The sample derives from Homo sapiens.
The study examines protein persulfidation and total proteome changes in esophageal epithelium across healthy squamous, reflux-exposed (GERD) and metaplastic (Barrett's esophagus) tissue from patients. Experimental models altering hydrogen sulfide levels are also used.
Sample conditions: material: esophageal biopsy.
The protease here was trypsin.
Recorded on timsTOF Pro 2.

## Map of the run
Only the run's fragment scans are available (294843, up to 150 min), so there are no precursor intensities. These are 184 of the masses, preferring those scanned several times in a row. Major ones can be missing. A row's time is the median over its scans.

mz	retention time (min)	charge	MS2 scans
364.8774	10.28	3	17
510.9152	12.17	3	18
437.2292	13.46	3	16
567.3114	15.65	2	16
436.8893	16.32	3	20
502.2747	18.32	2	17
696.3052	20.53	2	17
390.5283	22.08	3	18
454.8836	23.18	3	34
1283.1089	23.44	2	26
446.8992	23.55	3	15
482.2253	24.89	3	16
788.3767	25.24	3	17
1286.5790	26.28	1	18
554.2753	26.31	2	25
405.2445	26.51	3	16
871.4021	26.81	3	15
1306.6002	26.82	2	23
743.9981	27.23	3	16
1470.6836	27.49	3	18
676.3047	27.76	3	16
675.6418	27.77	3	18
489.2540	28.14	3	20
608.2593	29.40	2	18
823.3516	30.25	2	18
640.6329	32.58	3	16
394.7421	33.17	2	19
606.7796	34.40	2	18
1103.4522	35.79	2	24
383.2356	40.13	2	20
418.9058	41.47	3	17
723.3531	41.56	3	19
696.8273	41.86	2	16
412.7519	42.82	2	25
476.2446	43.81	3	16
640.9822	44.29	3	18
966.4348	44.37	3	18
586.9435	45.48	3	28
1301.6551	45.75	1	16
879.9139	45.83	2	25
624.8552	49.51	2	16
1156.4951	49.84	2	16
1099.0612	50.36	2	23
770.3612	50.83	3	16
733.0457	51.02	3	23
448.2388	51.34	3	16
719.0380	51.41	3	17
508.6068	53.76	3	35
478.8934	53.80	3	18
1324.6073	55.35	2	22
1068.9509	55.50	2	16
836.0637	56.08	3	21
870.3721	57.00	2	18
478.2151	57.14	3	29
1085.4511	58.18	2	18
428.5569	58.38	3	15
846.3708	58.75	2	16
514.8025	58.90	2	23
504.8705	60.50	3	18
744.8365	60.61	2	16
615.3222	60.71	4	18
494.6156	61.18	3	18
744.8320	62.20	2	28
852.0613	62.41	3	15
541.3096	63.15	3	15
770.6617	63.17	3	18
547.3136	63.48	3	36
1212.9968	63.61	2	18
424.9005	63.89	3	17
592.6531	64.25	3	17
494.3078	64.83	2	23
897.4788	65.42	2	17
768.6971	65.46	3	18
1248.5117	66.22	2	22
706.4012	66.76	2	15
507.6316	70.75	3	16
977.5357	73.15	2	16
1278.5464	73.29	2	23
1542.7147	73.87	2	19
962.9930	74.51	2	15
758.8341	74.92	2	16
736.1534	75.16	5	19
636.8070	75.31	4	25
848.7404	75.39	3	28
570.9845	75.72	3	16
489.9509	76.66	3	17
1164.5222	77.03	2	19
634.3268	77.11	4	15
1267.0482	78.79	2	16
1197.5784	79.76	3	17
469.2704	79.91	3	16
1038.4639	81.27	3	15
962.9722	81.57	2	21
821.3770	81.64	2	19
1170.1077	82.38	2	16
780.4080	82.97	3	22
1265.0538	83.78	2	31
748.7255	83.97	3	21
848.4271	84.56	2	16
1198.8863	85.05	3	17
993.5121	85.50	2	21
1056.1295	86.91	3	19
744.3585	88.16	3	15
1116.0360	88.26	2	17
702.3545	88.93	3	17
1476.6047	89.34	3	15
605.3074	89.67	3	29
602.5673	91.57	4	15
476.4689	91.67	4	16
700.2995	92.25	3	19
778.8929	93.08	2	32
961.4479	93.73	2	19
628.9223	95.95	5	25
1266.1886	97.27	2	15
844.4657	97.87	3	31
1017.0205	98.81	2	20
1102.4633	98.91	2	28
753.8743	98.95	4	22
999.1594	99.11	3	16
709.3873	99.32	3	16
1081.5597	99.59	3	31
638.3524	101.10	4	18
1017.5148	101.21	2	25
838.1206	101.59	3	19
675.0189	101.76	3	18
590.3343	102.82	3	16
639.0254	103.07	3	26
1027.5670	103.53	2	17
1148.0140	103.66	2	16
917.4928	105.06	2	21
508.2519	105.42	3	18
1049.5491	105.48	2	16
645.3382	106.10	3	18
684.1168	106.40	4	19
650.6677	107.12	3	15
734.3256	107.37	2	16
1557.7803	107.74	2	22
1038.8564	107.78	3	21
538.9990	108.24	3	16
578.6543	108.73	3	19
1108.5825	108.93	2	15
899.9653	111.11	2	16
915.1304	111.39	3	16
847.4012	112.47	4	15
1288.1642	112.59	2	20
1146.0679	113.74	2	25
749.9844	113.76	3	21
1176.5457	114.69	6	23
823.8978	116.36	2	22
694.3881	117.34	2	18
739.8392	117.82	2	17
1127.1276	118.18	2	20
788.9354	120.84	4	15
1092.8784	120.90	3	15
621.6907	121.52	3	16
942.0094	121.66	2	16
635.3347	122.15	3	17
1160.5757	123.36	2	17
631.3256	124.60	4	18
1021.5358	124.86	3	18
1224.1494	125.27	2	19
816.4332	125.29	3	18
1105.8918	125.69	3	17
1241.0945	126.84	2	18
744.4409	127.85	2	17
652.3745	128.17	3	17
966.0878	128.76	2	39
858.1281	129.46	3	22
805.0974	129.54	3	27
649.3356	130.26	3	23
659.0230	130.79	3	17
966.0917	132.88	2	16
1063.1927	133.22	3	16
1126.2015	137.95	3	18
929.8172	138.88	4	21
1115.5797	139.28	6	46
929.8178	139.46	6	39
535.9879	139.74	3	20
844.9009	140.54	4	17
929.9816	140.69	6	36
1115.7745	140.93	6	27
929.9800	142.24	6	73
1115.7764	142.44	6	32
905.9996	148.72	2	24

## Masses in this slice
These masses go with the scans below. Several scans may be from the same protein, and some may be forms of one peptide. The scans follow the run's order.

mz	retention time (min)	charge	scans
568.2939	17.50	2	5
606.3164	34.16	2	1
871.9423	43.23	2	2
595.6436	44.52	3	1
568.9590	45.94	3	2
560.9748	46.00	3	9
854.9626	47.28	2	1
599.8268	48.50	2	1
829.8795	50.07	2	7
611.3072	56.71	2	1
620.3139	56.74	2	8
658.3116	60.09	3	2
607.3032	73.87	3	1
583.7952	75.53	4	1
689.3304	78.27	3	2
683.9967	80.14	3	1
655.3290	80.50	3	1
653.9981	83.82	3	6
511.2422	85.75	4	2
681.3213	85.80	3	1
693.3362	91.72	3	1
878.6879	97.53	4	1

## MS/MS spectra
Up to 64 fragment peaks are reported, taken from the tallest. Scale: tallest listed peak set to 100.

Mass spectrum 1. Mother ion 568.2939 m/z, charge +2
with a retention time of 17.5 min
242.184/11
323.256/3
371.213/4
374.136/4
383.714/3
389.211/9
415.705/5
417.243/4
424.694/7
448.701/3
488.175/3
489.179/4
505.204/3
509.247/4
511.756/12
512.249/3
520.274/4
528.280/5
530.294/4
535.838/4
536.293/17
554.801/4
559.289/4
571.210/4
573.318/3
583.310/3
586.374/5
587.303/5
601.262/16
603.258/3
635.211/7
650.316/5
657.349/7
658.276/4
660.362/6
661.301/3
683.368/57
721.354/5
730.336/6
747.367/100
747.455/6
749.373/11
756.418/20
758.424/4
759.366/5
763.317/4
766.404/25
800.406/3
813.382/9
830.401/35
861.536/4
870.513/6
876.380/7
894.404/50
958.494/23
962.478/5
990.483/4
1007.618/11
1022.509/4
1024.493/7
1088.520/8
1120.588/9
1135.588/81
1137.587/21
Call: LKM(+15.99)PEM(+15.99)NIK [99%]
Protein: Neuroblast differentiation-associated protein AHNAK (AHNAK, Q09666)
Labelled peaks: 242.184 (b2) | 371.213 (b3-H2O) | 374.136 (internal M(+15.99)PE) | 511.756 (y8++) | 536.293 (parent-CH4SO++) | 559.289 (parent-H2O++) | 601.262 (internal PEM(+15.99)NI) | 650.316 (y5) | 683.368 (y6-CH4SO) | 730.336 (y6-NH3) | 747.367 (y6) | 830.401 (y7-CH4SO) | 876.380 (b7) | 894.404 (y7) | 958.494 (y8-CH4SO) | 1022.509 (y8) | 1135.588 (parent)

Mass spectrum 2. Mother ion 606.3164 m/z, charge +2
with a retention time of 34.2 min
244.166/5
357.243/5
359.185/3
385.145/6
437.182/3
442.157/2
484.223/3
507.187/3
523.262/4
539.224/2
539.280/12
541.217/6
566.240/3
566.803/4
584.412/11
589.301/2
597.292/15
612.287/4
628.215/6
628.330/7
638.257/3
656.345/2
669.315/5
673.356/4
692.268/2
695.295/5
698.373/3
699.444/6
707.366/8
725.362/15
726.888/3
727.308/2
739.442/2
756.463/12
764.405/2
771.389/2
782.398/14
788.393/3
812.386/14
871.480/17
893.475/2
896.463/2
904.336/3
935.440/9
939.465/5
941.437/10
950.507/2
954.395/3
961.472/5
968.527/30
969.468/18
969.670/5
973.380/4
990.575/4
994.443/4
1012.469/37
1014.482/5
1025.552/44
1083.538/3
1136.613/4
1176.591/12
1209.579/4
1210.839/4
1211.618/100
Call: GEGPDGDVKLPK [99%]
Protein: Neuroblast differentiation-associated protein AHNAK (AHNAK, Q09666)
Labelled peaks: 244.166 (y2) | 357.243 (y3) | 584.412 (y5) | 628.215 (b7) | 699.444 (y6) | 739.442 (y7-NH3) | 756.463 (y7) | 871.480 (y8) | 950.507 (y9-H2O) | 968.527 (y9) | 1025.552 (y10) | 1136.613 (y11-H2O) | 1211.618 (parent)

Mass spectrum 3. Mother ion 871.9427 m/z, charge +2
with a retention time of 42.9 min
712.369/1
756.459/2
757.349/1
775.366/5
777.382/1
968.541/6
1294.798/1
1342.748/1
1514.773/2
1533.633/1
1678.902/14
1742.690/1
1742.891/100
Call: VEGDM(+15.99)KVPDVDIKGPK [90%]
Protein: Neuroblast differentiation-associated protein AHNAK (AHNAK, Q09666)
Labelled peaks: 756.459 (y7) | 757.349 (b7-H2O) | 775.366 (b7) | 968.541 (y9) | 1342.748 (y12) | 1514.773 (y14) | 1742.891 (parent)

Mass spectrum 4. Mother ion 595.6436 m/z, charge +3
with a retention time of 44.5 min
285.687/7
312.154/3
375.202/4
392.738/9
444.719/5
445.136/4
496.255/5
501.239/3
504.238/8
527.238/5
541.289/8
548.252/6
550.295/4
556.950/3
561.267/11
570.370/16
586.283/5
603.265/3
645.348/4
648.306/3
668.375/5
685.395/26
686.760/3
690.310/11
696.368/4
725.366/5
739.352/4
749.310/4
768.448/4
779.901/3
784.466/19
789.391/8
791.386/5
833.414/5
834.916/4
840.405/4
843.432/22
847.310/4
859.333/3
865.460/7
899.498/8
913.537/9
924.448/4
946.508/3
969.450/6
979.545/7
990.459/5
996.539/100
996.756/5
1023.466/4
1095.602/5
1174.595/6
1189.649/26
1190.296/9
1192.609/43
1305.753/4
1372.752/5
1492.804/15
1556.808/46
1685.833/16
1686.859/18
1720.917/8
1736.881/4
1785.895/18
Call: VEGEM(+15.99)KVPDVDIRGPK [99%]
Protein: Neuroblast differentiation-associated protein AHNAK (AHNAK, Q09666)
Labelled peaks: 285.687 (y5++) | 312.154 (internal VPD) | 375.202 (internal M(+15.99)KV) | 392.738 (y7++) | 501.239 (b9++) | 570.370 (y5) | 668.375 (y6-NH3) | 685.395 (y6) | 690.310 (b6) | 696.368 (internal PDVDIR) | 784.466 (y7) | 789.391 (b7) | 834.916 (y15-NH3++) | 843.432 (y15++) | 899.498 (y8) | 996.539 (y9) | 1095.602 (y10) | 1492.804 (y14-CH4SO) | 1556.808 (y14) | 1685.833 (y15)

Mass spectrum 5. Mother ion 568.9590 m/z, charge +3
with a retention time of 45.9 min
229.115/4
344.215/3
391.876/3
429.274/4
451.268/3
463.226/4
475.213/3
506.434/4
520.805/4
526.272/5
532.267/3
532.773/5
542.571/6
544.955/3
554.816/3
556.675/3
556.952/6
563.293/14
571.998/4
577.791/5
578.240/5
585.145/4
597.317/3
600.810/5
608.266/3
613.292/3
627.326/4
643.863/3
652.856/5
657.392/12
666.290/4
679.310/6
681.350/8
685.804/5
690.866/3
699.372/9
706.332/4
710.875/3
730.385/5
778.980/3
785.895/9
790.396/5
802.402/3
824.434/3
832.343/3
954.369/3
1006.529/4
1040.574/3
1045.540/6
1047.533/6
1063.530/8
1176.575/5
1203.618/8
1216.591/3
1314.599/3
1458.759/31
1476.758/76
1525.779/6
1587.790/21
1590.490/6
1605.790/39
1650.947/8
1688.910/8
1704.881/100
Call: VEGDLKGPEVDIKGPK and an aluminium ion in place of three protons (+23.958 Da), position not fixed by the fragments [45%]; alternatively VEGDLKGPEVDLKGPK and an aluminium ion in place of three protons (+23.958 Da), position not fixed by the fragments [45%]
Protein: Neuroblast differentiation-associated protein AHNAK (AHNAK, Q09666)
Labelled peaks, taking the likeliest candidate: 229.115 (b2) | 429.274 (y4) | 463.226 (b9++) | 532.267 (y10++) | 563.293 (parent-NH3+++) | 643.863 (y12-H2O++) | 652.856 (y12++) | 681.350 (y6) | 699.372 (b7) | 706.332 (internal PEVD(+23.96)IK) | 730.385 (y14-NH3++) | 1006.529 (y9) | 1045.540 (y10-H2O) | 1063.530 (y10) | 1458.759 (y14-H2O) | 1476.758 (y14) | 1587.790 (y15-H2O) | 1605.790 (y15)

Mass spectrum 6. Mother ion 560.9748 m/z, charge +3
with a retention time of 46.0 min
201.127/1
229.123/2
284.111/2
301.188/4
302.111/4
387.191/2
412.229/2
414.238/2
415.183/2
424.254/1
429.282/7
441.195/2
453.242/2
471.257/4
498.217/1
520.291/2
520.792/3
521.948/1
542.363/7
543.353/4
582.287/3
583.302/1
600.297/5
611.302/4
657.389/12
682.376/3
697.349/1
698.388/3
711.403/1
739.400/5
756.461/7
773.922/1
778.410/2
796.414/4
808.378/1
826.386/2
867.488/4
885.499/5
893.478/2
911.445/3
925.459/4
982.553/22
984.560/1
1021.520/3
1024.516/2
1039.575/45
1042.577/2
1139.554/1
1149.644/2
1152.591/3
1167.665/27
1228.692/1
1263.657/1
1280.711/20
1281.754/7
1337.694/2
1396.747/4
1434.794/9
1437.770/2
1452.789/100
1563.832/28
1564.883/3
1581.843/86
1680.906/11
Call: VEGDLKGPEVDIKGPK [50%]; alternatively VEGDLKGPEVDLKGPK [50%]
Protein: Neuroblast differentiation-associated protein AHNAK (AHNAK, Q09666)
Labelled peaks, taking the likeliest candidate: 201.127 (a2) | 301.188 (y3) | 415.183 (internal EGDL) | 429.282 (y4) | 441.195 (internal PEVD) | 520.291 (y10++) | 542.363 (y5) | 657.389 (y6) | 682.376 (internal PEVDIK) | 698.388 (y13++) | 756.461 (y7) | 778.410 (b8-H2O) | 796.414 (b8) | 867.488 (y8-H2O) | 885.499 (y8) | 925.459 (b9) | 982.553 (y9) | 1024.516 (b10) | 1039.575 (y10) | 1139.554 (b11) | 1149.644 (y11-H2O) | 1167.665 (y11) | 1434.794 (y14-H2O) | 1437.770 (b14) | 1452.789 (y14) | 1563.832 (y15-H2O) | 1581.843 (y15) | 1680.906 (parent)

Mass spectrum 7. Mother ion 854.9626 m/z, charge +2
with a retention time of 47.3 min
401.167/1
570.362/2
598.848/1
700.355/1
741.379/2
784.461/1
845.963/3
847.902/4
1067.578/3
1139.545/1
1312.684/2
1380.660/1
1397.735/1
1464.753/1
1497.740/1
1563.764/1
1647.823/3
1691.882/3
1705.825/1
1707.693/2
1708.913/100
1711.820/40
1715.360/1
Call: VEGDLKGPEVDIKGPK(+27.99) [25%]; alternatively VEGDLKGPEVDIK(+27.99)GPK [5%]; alternatively VEGDLKGPEVDLK(+27.99)GPK [5%]; alternatively anything else [65%]
Protein: Neuroblast differentiation-associated protein AHNAK (AHNAK, Q09666), if the peptide is right
Labelled peaks, taking the likeliest candidate: 401.167 (b4) | 570.362 (y5) | 784.461 (y7) | 845.963 (parent-H2O++) | 1067.578 (y10) | 1139.545 (b11) | 1708.913 (parent)

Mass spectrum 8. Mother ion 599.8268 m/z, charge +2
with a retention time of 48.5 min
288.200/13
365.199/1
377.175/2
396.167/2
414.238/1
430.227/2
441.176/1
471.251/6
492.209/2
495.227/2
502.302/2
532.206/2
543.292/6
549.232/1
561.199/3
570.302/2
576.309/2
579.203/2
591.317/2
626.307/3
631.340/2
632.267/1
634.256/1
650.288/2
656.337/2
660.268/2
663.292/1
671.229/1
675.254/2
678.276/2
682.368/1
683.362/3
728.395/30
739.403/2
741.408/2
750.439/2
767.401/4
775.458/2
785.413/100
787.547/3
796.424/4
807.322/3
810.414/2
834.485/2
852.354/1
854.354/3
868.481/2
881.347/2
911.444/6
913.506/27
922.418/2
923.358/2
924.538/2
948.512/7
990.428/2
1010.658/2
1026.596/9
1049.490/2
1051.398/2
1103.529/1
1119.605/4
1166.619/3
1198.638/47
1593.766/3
Call: GDLKGPEVDIR [99%]
Protein: Neuroblast differentiation-associated protein AHNAK (AHNAK, Q09666)
Labelled peaks: 288.200 (y2) | 414.238 (b4) | 471.251 (b5) | 502.302 (y4) | 591.317 (parent-NH3++) | 631.340 (y5) | 728.395 (y6) | 767.401 (y7-H2O) | 785.413 (y7) | 796.424 (b8) | 911.444 (b9) | 913.506 (y8) | 1026.596 (y9) | 1198.638 (parent)

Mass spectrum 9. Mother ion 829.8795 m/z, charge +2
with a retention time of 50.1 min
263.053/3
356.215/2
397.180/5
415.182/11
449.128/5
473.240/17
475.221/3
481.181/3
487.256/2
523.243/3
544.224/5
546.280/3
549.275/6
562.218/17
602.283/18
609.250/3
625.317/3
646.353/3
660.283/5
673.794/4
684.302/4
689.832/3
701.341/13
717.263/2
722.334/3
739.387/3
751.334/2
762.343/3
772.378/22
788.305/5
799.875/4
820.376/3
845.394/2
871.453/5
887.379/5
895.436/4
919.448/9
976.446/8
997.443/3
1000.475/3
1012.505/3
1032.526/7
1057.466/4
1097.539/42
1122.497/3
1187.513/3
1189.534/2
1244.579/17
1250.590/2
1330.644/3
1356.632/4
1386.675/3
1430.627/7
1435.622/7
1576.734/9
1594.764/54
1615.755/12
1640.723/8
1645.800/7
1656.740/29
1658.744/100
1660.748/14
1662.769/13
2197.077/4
Call: LDADM(+15.99)PEVAVEGPN(+0.98)GK [90%]
Protein: Neuroblast differentiation-associated protein AHNAK (AHNAK, Q09666)
Labelled peaks: 415.182 (b4) | 473.240 (y5) | 549.275 (y11++) | 562.218 (b5) | 602.283 (y6) | 625.317 (internal PEVAVE) | 701.341 (y7) | 772.378 (y8) | 788.305 (b7) | 871.453 (y9) | 887.379 (b8) | 1000.475 (y10) | 1057.466 (b10) | 1097.539 (y11) | 1244.579 (y12) | 1430.627 (y14) | 1658.744 (parent)

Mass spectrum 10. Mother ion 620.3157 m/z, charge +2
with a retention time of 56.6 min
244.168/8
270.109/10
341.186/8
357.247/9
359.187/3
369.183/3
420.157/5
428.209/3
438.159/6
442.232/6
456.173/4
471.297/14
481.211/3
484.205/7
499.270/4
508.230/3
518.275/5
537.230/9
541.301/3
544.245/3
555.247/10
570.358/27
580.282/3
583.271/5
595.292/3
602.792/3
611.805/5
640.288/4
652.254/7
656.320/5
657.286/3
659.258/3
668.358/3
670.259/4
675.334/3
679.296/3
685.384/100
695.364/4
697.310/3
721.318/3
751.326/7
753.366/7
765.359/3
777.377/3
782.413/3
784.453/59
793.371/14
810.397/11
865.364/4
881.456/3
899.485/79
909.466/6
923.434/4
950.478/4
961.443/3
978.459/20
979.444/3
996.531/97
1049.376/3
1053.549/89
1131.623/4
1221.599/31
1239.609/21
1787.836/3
Call: GEGPDVDVNLPK [99%]
Protein: Neuroblast differentiation-associated protein AHNAK (AHNAK, Q09666)
Labelled peaks: 244.168 (y2) | 270.109 (internal GPD) | 357.247 (y3) | 428.209 (internal VDVN) | 438.159 (b5-H2O) | 456.173 (b5) | 471.297 (y4) | 518.275 (y10-H2O++) | 537.230 (b6-H2O) | 555.247 (b6) | 570.358 (y5) | 611.805 (parent-NH3++) | 640.288 (internal PDVDVN) | 652.254 (b7-H2O) | 668.358 (y6-NH3) | 670.259 (b7) | 685.384 (y6) | 751.326 (b8-H2O) | 784.453 (y7) | 865.364 (b9-H2O) | 881.456 (y8-H2O) | 899.485 (y8) | 978.459 (b10-H2O) | 979.444 (b10-NH3) | 996.531 (y9) | 1053.549 (y10) | 1239.609 (parent)

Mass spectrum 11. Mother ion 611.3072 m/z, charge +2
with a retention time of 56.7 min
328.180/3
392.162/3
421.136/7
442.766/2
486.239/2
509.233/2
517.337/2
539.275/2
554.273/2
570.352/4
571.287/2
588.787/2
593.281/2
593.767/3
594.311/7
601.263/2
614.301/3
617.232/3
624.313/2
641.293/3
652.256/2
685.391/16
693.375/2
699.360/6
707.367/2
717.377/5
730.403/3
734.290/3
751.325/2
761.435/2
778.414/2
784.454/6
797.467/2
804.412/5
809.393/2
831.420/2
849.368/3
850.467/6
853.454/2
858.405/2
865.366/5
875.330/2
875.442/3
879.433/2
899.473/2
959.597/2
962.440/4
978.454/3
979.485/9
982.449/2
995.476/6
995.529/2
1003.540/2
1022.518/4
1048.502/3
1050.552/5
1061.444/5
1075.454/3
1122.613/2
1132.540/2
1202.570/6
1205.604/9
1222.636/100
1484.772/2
Call: GE(-18.01)GPDVDVNLPK [30%]; alternatively GEGPD(-18.01)VDVNLPK [5%]; alternatively anything else [65%]
Protein: Neuroblast differentiation-associated protein AHNAK (AHNAK, Q09666), if the peptide is right
Labelled peaks, taking the likeliest candidate: 570.352 (y5) | 652.256 (b7) | 685.391 (y6) | 751.325 (b8) | 784.454 (y7) | 865.366 (b9) | 899.473 (y8) | 978.454 (b10)

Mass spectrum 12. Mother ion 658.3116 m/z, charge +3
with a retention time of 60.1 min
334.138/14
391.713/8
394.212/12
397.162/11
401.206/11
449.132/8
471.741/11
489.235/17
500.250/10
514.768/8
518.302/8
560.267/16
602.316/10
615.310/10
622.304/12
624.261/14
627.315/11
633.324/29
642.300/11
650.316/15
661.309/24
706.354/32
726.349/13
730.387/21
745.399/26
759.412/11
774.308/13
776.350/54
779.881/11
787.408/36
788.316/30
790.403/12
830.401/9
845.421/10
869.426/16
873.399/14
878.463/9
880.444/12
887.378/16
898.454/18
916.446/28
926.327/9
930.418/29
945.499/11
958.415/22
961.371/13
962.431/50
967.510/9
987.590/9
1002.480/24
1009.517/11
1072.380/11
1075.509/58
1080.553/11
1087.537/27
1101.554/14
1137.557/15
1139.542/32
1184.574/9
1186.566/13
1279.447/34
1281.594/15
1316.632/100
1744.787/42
Compared with scan 9, this peptide measures about 314.17 Da heavier. Recurring here: scan 9's b7 and b8. Moved by the same mass, divided by the ion's charge: scan 9's y5 to 787.408 (y7 here), y6 to 916.446 (y8 here), y11++ to 706.354 (y13++ here), y14 to 1744.787 (y16 here).
Call: LDADM(+15.99)PEVAVEGPN(+0.98)GKWK [75%]; alternatively anything else [25%]
Protein: Neuroblast differentiation-associated protein AHNAK (AHNAK, Q09666), if the peptide is right
Labelled peaks: 394.212 (y7++) | 449.132 (internal DADM(+15.99)) | 518.302 (y4) | 633.324 (y5) | 706.354 (y13++) | 730.387 (y6) | 779.881 (y14++) | 787.408 (y7) | 788.316 (b7) | 887.378 (b8) | 898.454 (y8-H2O) | 916.446 (y8) | 930.418 (y17++) | 958.415 (b9) | 1744.787 (y16)

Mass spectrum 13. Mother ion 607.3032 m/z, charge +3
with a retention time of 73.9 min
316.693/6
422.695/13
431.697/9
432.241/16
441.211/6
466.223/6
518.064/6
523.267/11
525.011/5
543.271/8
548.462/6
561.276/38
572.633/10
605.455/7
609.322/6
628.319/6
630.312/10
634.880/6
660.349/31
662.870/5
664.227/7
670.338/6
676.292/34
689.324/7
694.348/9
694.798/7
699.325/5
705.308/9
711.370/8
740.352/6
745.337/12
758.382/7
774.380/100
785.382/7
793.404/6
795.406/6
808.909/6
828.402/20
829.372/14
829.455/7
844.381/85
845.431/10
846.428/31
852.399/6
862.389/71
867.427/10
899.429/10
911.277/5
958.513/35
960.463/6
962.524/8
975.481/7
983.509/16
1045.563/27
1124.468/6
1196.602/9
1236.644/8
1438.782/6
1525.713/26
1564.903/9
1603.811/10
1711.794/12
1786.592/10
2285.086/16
Call: M(+15.99)KGEVDVSLANVEGDLK [99%]
Protein: Neuroblast differentiation-associated protein AHNAK (AHNAK, Q09666)
Labelled peaks: 422.695 (b8-H2O++) | 431.697 (b8++) | 432.241 (y4) | 523.267 (y10++) | 543.271 (y5-H2O) | 561.276 (b5) | 630.312 (b12++) | 660.349 (y6) | 676.292 (b6) | 774.380 (y7) | 828.402 (y8-NH3) | 844.381 (b8-H2O) | 845.431 (y8) | 862.389 (b8) | 958.513 (y9) | 975.481 (b9) | 1045.563 (y10)

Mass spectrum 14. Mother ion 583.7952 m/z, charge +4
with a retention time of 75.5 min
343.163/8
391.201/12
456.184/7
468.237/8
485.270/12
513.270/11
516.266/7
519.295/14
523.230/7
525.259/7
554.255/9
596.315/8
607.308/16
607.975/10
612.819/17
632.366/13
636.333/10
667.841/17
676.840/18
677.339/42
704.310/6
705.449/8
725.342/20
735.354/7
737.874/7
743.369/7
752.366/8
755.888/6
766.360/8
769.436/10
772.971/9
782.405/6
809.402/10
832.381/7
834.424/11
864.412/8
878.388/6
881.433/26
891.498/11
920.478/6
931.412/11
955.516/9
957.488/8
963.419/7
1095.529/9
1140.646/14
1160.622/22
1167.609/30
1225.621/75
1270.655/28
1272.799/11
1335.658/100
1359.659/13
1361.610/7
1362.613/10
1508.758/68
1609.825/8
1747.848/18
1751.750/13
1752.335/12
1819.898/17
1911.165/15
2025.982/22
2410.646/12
Call: VDINAPDVGVQGPDWHLKM(+15.99)PK [99%]
Protein: Neuroblast differentiation-associated protein AHNAK (AHNAK, Q09666)
Labelled peaks: 343.163 (internal DIN) | 391.201 (y3) | 456.184 (internal GPDW) | 485.270 (a5) | 513.270 (b5) | 519.295 (y4) | 607.308 (y16+++) | 612.819 (y10++) | 667.841 (y11-H2O++) | 676.840 (y11++) | 725.342 (b7) | 769.436 (y6) | 864.412 (b9-NH3) | 881.433 (b9) | 955.516 (y7) | 1160.622 (y10-CH4SO) | 1167.609 (y9) | 1335.658 (y11-NH3) | 1359.659 (b14-H2O) | 1508.758 (y13) | 1819.898 (y16)

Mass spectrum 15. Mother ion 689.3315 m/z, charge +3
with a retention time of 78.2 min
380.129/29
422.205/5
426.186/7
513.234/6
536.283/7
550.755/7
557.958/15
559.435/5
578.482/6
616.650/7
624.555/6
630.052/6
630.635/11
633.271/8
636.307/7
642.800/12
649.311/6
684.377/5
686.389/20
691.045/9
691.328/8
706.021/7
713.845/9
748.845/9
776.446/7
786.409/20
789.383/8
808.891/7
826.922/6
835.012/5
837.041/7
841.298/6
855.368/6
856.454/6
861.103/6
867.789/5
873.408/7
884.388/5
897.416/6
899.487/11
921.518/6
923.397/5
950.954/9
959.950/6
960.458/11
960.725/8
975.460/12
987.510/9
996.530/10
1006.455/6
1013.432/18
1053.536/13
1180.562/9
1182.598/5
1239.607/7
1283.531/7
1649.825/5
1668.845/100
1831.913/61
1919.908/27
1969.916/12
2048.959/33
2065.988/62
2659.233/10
Relative to scan 10, this peptide measures about 826.36 Da heavier. Shared peaks include scan 10's y8, y9 and y10.
Call: FSM(+31.99)PGFKGEGPDVDVNLPK [90%]
Protein: Neuroblast differentiation-associated protein AHNAK (AHNAK, Q09666)
Labelled peaks: 380.129 (b3-H2O) | 633.271 (b12-NH3++) | 786.409 (y15++) | 855.368 (b16++) | 884.388 (b8) | 899.487 (y8) | 950.954 (y18-H2O++) | 959.950 (y18++) | 960.458 (b18++) | 996.530 (y9) | 1013.432 (b9) | 1053.536 (y10) | 1182.598 (y11) | 1239.607 (y12) | 1668.845 (y16) | 1831.913 (y17) | 1919.908 (b18) | 2065.988 (parent)

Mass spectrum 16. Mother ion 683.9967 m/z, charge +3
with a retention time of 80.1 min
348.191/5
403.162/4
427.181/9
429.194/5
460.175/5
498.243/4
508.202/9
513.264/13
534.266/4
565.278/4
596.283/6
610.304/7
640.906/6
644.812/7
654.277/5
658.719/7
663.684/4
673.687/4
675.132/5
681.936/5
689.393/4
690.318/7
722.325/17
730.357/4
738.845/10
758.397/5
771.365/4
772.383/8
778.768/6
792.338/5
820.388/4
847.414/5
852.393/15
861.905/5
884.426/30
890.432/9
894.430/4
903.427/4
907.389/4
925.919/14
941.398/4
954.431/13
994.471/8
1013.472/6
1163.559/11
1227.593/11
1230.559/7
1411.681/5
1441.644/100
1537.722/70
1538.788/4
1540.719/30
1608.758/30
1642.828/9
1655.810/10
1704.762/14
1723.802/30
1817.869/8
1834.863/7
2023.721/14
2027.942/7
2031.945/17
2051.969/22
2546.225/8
Call: VDINAPDVDVQGPDW(+31.99)HLK [35%]; alternatively anything else [65%]
Protein: Neuroblast differentiation-associated protein AHNAK (AHNAK, Q09666), if the peptide is right
Labelled peaks: 427.181 (internal PDVD) | 429.194 (internal DVDV) | 513.264 (b5) | 861.905 (y15++) | 884.426 (y7) | 994.471 (y8-H2O) | 1537.722 (y13) | 1608.758 (y14) | 1817.869 (y16-H2O)

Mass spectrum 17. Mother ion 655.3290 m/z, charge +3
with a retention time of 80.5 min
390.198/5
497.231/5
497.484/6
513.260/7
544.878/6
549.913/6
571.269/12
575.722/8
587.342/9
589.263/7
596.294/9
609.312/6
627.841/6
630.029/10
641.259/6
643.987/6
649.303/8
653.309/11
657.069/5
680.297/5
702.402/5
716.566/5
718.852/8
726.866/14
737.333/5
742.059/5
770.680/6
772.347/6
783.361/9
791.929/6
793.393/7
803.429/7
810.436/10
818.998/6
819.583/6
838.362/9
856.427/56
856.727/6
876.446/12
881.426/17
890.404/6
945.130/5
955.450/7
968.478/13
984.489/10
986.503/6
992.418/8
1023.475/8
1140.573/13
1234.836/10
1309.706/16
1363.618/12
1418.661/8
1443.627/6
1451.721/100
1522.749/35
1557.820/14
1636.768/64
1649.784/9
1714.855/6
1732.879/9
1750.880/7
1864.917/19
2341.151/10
Call: VDINAPDVGVQGPDW(+3.99)HLK [30%]; alternatively anything else [70%]
Protein: Neuroblast differentiation-associated protein AHNAK (AHNAK, Q09666), if the peptide is right
Labelled peaks: 513.260 (b5) | 856.427 (y7) | 881.426 (b9) | 984.489 (y8) | 1140.573 (y10) | 1451.721 (y13) | 1522.749 (y14) | 1636.768 (y15) | 1732.879 (y16-NH3) | 1864.917 (y17)

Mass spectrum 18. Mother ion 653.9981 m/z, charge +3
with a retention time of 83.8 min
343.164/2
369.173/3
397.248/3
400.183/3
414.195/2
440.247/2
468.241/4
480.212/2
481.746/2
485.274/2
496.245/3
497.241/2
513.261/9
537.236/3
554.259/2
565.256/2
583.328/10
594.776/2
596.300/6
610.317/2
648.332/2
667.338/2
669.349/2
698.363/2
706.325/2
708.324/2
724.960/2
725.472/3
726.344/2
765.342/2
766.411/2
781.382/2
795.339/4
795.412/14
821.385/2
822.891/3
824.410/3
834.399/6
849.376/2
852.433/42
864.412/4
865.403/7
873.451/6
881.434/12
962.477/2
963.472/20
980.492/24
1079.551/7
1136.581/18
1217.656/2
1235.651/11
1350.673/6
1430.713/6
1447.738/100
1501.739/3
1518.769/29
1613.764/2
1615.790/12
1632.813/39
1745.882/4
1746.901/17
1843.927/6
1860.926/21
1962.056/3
Relative to scan 14, this peptide measures about 372.18 Da lighter. Shared peaks include scan 14's b5 and b9. Shifted by that mass: that scan's y6 to 397.248 (y3 here), y7 to 583.328 (y4 here), y9 to 795.412 (y6 here), y13 to 1136.581 (y10 here), y16 to 1447.738 (y13 here).
Call: VDINAPDVGVQGPDWHLK [99%]
Protein: Neuroblast differentiation-associated protein AHNAK (AHNAK, Q09666)
Labelled peaks: 369.173 (internal PDVG) | 397.248 (y3) | 414.195 (internal DINA) | 468.241 (internal PDVGV) | 481.746 (y8-H2O++) | 496.245 (b5-NH3) | 513.261 (b5) | 583.328 (y4) | 596.300 (internal PDVGVQ) | 610.317 (b6) | 648.332 (parent-NH3+++) | 667.338 (y12-NH3++) | 698.363 (y5) | 708.324 (b7-NH3) | 795.412 (y6) | 824.410 (b8) | 852.433 (y7) | 864.412 (b9-NH3) | 873.451 (y16++) | 881.434 (b9) | 962.477 (b10-H2O) | 963.472 (b10-NH3) | 980.492 (b10) | 1079.551 (y9) | 1136.581 (y10) | 1217.656 (y11-H2O) | 1235.651 (y11) | 1350.673 (y12) | 1430.713 (y13-NH3) | 1447.738 (y13) | 1501.739 (y14-NH3) | 1518.769 (y14) | 1615.790 (y15-NH3) | 1632.813 (y15) | 1745.882 (y16) | 1843.927 (y17-NH3) | 1860.926 (y17)

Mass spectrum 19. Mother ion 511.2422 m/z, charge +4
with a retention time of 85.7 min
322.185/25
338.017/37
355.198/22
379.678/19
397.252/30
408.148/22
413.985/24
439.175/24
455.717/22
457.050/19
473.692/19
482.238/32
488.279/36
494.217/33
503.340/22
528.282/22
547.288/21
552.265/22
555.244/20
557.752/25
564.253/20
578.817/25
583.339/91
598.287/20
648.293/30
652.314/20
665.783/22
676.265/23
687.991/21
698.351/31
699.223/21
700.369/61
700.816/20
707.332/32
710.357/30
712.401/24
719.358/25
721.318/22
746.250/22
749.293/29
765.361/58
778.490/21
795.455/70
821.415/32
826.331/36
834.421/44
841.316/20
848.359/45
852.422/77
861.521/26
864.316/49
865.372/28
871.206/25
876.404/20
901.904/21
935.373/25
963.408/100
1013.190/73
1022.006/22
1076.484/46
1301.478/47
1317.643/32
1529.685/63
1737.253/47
Call: VDINAPDVDVQGPDWHLK, carrying an aluminium ion in place of three protons (+23.958 Da) at an undetermined site [90%]
Protein: Neuroblast differentiation-associated protein AHNAK (AHNAK, Q09666)
Labelled peaks: 397.252 (y3) | 482.238 (y8-NH3++) | 583.339 (y4) | 648.293 (y17+++) | 698.351 (y5) | 749.293 (b7) | 765.361 (y13++) | 834.421 (y7-H2O) | 848.359 (b8) | 852.422 (y7) | 963.408 (b9) | 1529.685 (y13)

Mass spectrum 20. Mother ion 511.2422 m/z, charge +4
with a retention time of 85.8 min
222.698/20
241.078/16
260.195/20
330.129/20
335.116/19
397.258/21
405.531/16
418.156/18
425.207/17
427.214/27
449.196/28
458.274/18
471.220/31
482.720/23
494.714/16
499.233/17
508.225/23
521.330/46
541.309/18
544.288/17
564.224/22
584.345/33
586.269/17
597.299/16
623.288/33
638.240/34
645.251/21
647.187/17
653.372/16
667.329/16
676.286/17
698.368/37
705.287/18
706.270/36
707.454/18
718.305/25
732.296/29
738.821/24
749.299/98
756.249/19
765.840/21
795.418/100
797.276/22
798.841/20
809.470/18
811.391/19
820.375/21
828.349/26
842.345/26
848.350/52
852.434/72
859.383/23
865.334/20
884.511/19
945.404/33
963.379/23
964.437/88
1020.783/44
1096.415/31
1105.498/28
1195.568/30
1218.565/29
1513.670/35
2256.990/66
Call: VDINAPDVDVQGPDWHLK with an aluminium ion in place of three protons (+23.958 Da) (unlocalised) [40%]; alternatively anything else [60%]
Protein: Neuroblast differentiation-associated protein AHNAK (AHNAK, Q09666), if the peptide is right
Labelled peaks: 260.195 (y2) | 397.258 (y3) | 425.207 (b4-NH3) | 698.368 (y5) | 795.418 (y6) | 852.434 (y7) | 945.404 (b9-H2O) | 1218.565 (y10)

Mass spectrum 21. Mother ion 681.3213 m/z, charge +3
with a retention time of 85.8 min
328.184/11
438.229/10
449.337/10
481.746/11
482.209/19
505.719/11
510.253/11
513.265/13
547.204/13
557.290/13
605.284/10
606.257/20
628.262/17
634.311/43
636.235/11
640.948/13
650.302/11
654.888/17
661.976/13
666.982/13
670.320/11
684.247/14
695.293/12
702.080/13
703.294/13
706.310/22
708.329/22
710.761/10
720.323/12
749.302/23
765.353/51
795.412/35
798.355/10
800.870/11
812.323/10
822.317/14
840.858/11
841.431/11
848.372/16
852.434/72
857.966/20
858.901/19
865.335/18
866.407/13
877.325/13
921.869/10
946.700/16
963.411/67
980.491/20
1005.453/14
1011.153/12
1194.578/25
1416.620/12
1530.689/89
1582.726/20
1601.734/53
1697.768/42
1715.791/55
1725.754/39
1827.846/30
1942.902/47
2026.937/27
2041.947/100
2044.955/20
The same neutral mass as scan 19, in a different charge state and at about the same time. Shared peaks include that scan's b7, b8, b9, y7 and y13++.
Call: VDINAPDVDVQGPDWHLK with an aluminium ion in place of three protons (+23.958 Da); the site is not settled [90%]
Protein: Neuroblast differentiation-associated protein AHNAK (AHNAK, Q09666)
Labelled peaks: 328.184 (b3) | 481.746 (y8-H2O++) | 513.265 (b5) | 749.302 (b7) | 765.353 (y13++) | 795.412 (y6) | 800.870 (y14++) | 848.372 (b8) | 852.434 (y7) | 963.411 (b9) | 980.491 (y8) | 1194.578 (y10) | 1582.726 (y14-H2O) | 1697.768 (y15-NH3) | 1827.846 (y16) | 1942.902 (y17) | 2041.947 (parent)

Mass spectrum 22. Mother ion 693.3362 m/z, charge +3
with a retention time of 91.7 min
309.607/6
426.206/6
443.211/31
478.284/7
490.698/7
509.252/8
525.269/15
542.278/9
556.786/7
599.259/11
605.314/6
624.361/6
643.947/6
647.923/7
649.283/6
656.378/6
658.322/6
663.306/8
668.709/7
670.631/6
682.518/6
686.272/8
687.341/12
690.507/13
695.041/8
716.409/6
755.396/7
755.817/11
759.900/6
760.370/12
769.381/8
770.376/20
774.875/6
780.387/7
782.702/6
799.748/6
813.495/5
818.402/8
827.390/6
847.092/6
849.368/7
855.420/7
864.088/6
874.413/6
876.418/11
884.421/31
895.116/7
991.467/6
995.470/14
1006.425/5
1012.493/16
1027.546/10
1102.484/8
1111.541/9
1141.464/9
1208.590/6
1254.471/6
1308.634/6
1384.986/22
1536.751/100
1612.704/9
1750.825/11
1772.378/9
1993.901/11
Call: VDIDVPDVNVQGPDW(+31.99)HLK [35%]; alternatively anything else [65%]
Protein: Neuroblast differentiation-associated protein AHNAK (AHNAK, Q09666), if the peptide is right
Labelled peaks: 443.211 (b4) | 542.278 (b5) | 687.341 (parent-H2O+++) | 818.402 (y14++) | 827.390 (y6) | 884.421 (y7) | 1111.541 (y9) | 1536.751 (y13) | 1750.825 (y15)

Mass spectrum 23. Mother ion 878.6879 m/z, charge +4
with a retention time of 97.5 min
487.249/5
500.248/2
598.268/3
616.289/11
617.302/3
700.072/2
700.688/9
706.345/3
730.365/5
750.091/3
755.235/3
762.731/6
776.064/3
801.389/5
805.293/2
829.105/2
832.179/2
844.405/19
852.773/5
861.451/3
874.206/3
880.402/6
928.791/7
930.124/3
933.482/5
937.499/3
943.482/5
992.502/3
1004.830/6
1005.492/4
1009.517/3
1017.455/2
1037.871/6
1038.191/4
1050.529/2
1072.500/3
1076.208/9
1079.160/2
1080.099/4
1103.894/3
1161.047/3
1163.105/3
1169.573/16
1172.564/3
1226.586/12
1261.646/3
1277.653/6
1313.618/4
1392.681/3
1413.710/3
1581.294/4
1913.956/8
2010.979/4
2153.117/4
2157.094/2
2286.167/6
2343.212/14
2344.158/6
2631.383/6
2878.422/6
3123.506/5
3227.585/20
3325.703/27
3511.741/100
Call: GEVDVDVPKLEGDLKGPHVDVSGPDIDIEGPEGK [90%]
Protein: Neuroblast differentiation-associated protein AHNAK (AHNAK, Q09666)
Labelled peaks: 487.249 (y5) | 616.289 (y6) | 700.688 (b20+++) | 762.731 (b22+++) | 832.179 (y32++++) | 844.405 (y8) | 874.206 (parent-H2O++++) | 933.482 (y27+++) | 943.482 (b18++) | 1004.830 (y29+++) | 1037.871 (y30+++) | 1050.529 (b20++) | 1072.500 (y10) | 1076.208 (y31+++) | 1163.105 (b23-H2O++) | 1169.573 (y11) | 1226.586 (y12) | 1313.618 (y13) | 1581.294 (b31-H2O++) | 2286.167 (b22) | 2343.212 (b23) | 2878.422 (b28-H2O) | 3325.703 (y32) | 3511.741 (parent)

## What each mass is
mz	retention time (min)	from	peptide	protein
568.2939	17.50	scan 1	LKM(+15.99)PEM(+15.99)NIK	AHNAK
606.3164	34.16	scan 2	GEGPDGDVKLPK	AHNAK
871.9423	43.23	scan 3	VEGDM(+15.99)KVPDVDIKGPK	AHNAK
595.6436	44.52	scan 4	VEGEM(+15.99)KVPDVDIRGPK	AHNAK
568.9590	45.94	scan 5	VEGDLKGPEVDIKGPK with an aluminium ion in place of three protons (+23.958 Da) (unlocalised) (I or L uncertain)	AHNAK
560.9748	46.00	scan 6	VEGDLKGPEVDIKGPK (I or L uncertain)	AHNAK
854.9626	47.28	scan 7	VEGDLKGPEVDIKGPK(+27.99) (only a guess)	AHNAK, if the peptide is right
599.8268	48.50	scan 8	GDLKGPEVDIR	AHNAK
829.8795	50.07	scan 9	LDADM(+15.99)PEVAVEGPN(+0.98)GK	AHNAK
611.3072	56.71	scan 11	GE(-18.01)GPDVDVNLPK (only a guess)	AHNAK, if the peptide is right
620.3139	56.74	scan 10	GEGPDVDVNLPK	AHNAK
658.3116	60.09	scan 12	LDADM(+15.99)PEVAVEGPN(+0.98)GKWK (uncertain)	AHNAK, if the peptide is right
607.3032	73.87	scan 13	M(+15.99)KGEVDVSLANVEGDLK	AHNAK
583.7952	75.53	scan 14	VDINAPDVGVQGPDWHLKM(+15.99)PK	AHNAK
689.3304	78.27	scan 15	FSM(+31.99)PGFKGEGPDVDVNLPK	AHNAK
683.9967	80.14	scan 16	VDINAPDVDVQGPDW(+31.99)HLK (only a guess)	AHNAK, if the peptide is right
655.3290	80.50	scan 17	VDINAPDVGVQGPDW(+3.99)HLK (only a guess)	AHNAK, if the peptide is right
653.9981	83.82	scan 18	VDINAPDVGVQGPDWHLK	AHNAK
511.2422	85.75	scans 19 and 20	VDINAPDVDVQGPDWHLK with an aluminium ion in place of three protons (+23.958 Da) (unlocalised)	AHNAK
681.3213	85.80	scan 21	VDINAPDVDVQGPDWHLK with an aluminium ion in place of three protons (+23.958 Da); the site is not settled	AHNAK
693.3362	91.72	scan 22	VDIDVPDVNVQGPDW(+31.99)HLK (only a guess)	AHNAK, if the peptide is right
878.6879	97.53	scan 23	GEVDVDVPKLEGDLKGPHVDVSGPDIDIEGPEGK	AHNAK

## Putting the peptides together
- Scans 1, 2, 3, 4, 5, 6, 8, 9, 10, 13, 14, 15, 18, 19, 21 and 23: 14 peptides of Neuroblast differentiation-associated protein AHNAK (AHNAK, Q09666). These scans cover residues 2209-2224, 2353-2368, 2402-2435, 2567-2575, 2604-2640, 2653-2664, 2781-2792, 2990-3000, 3030-3048, 3116-3149 and 3233-3249 of its 5890 residues. Scans 7, 11, 12, 16, 17, 20 and 22 may belong here too.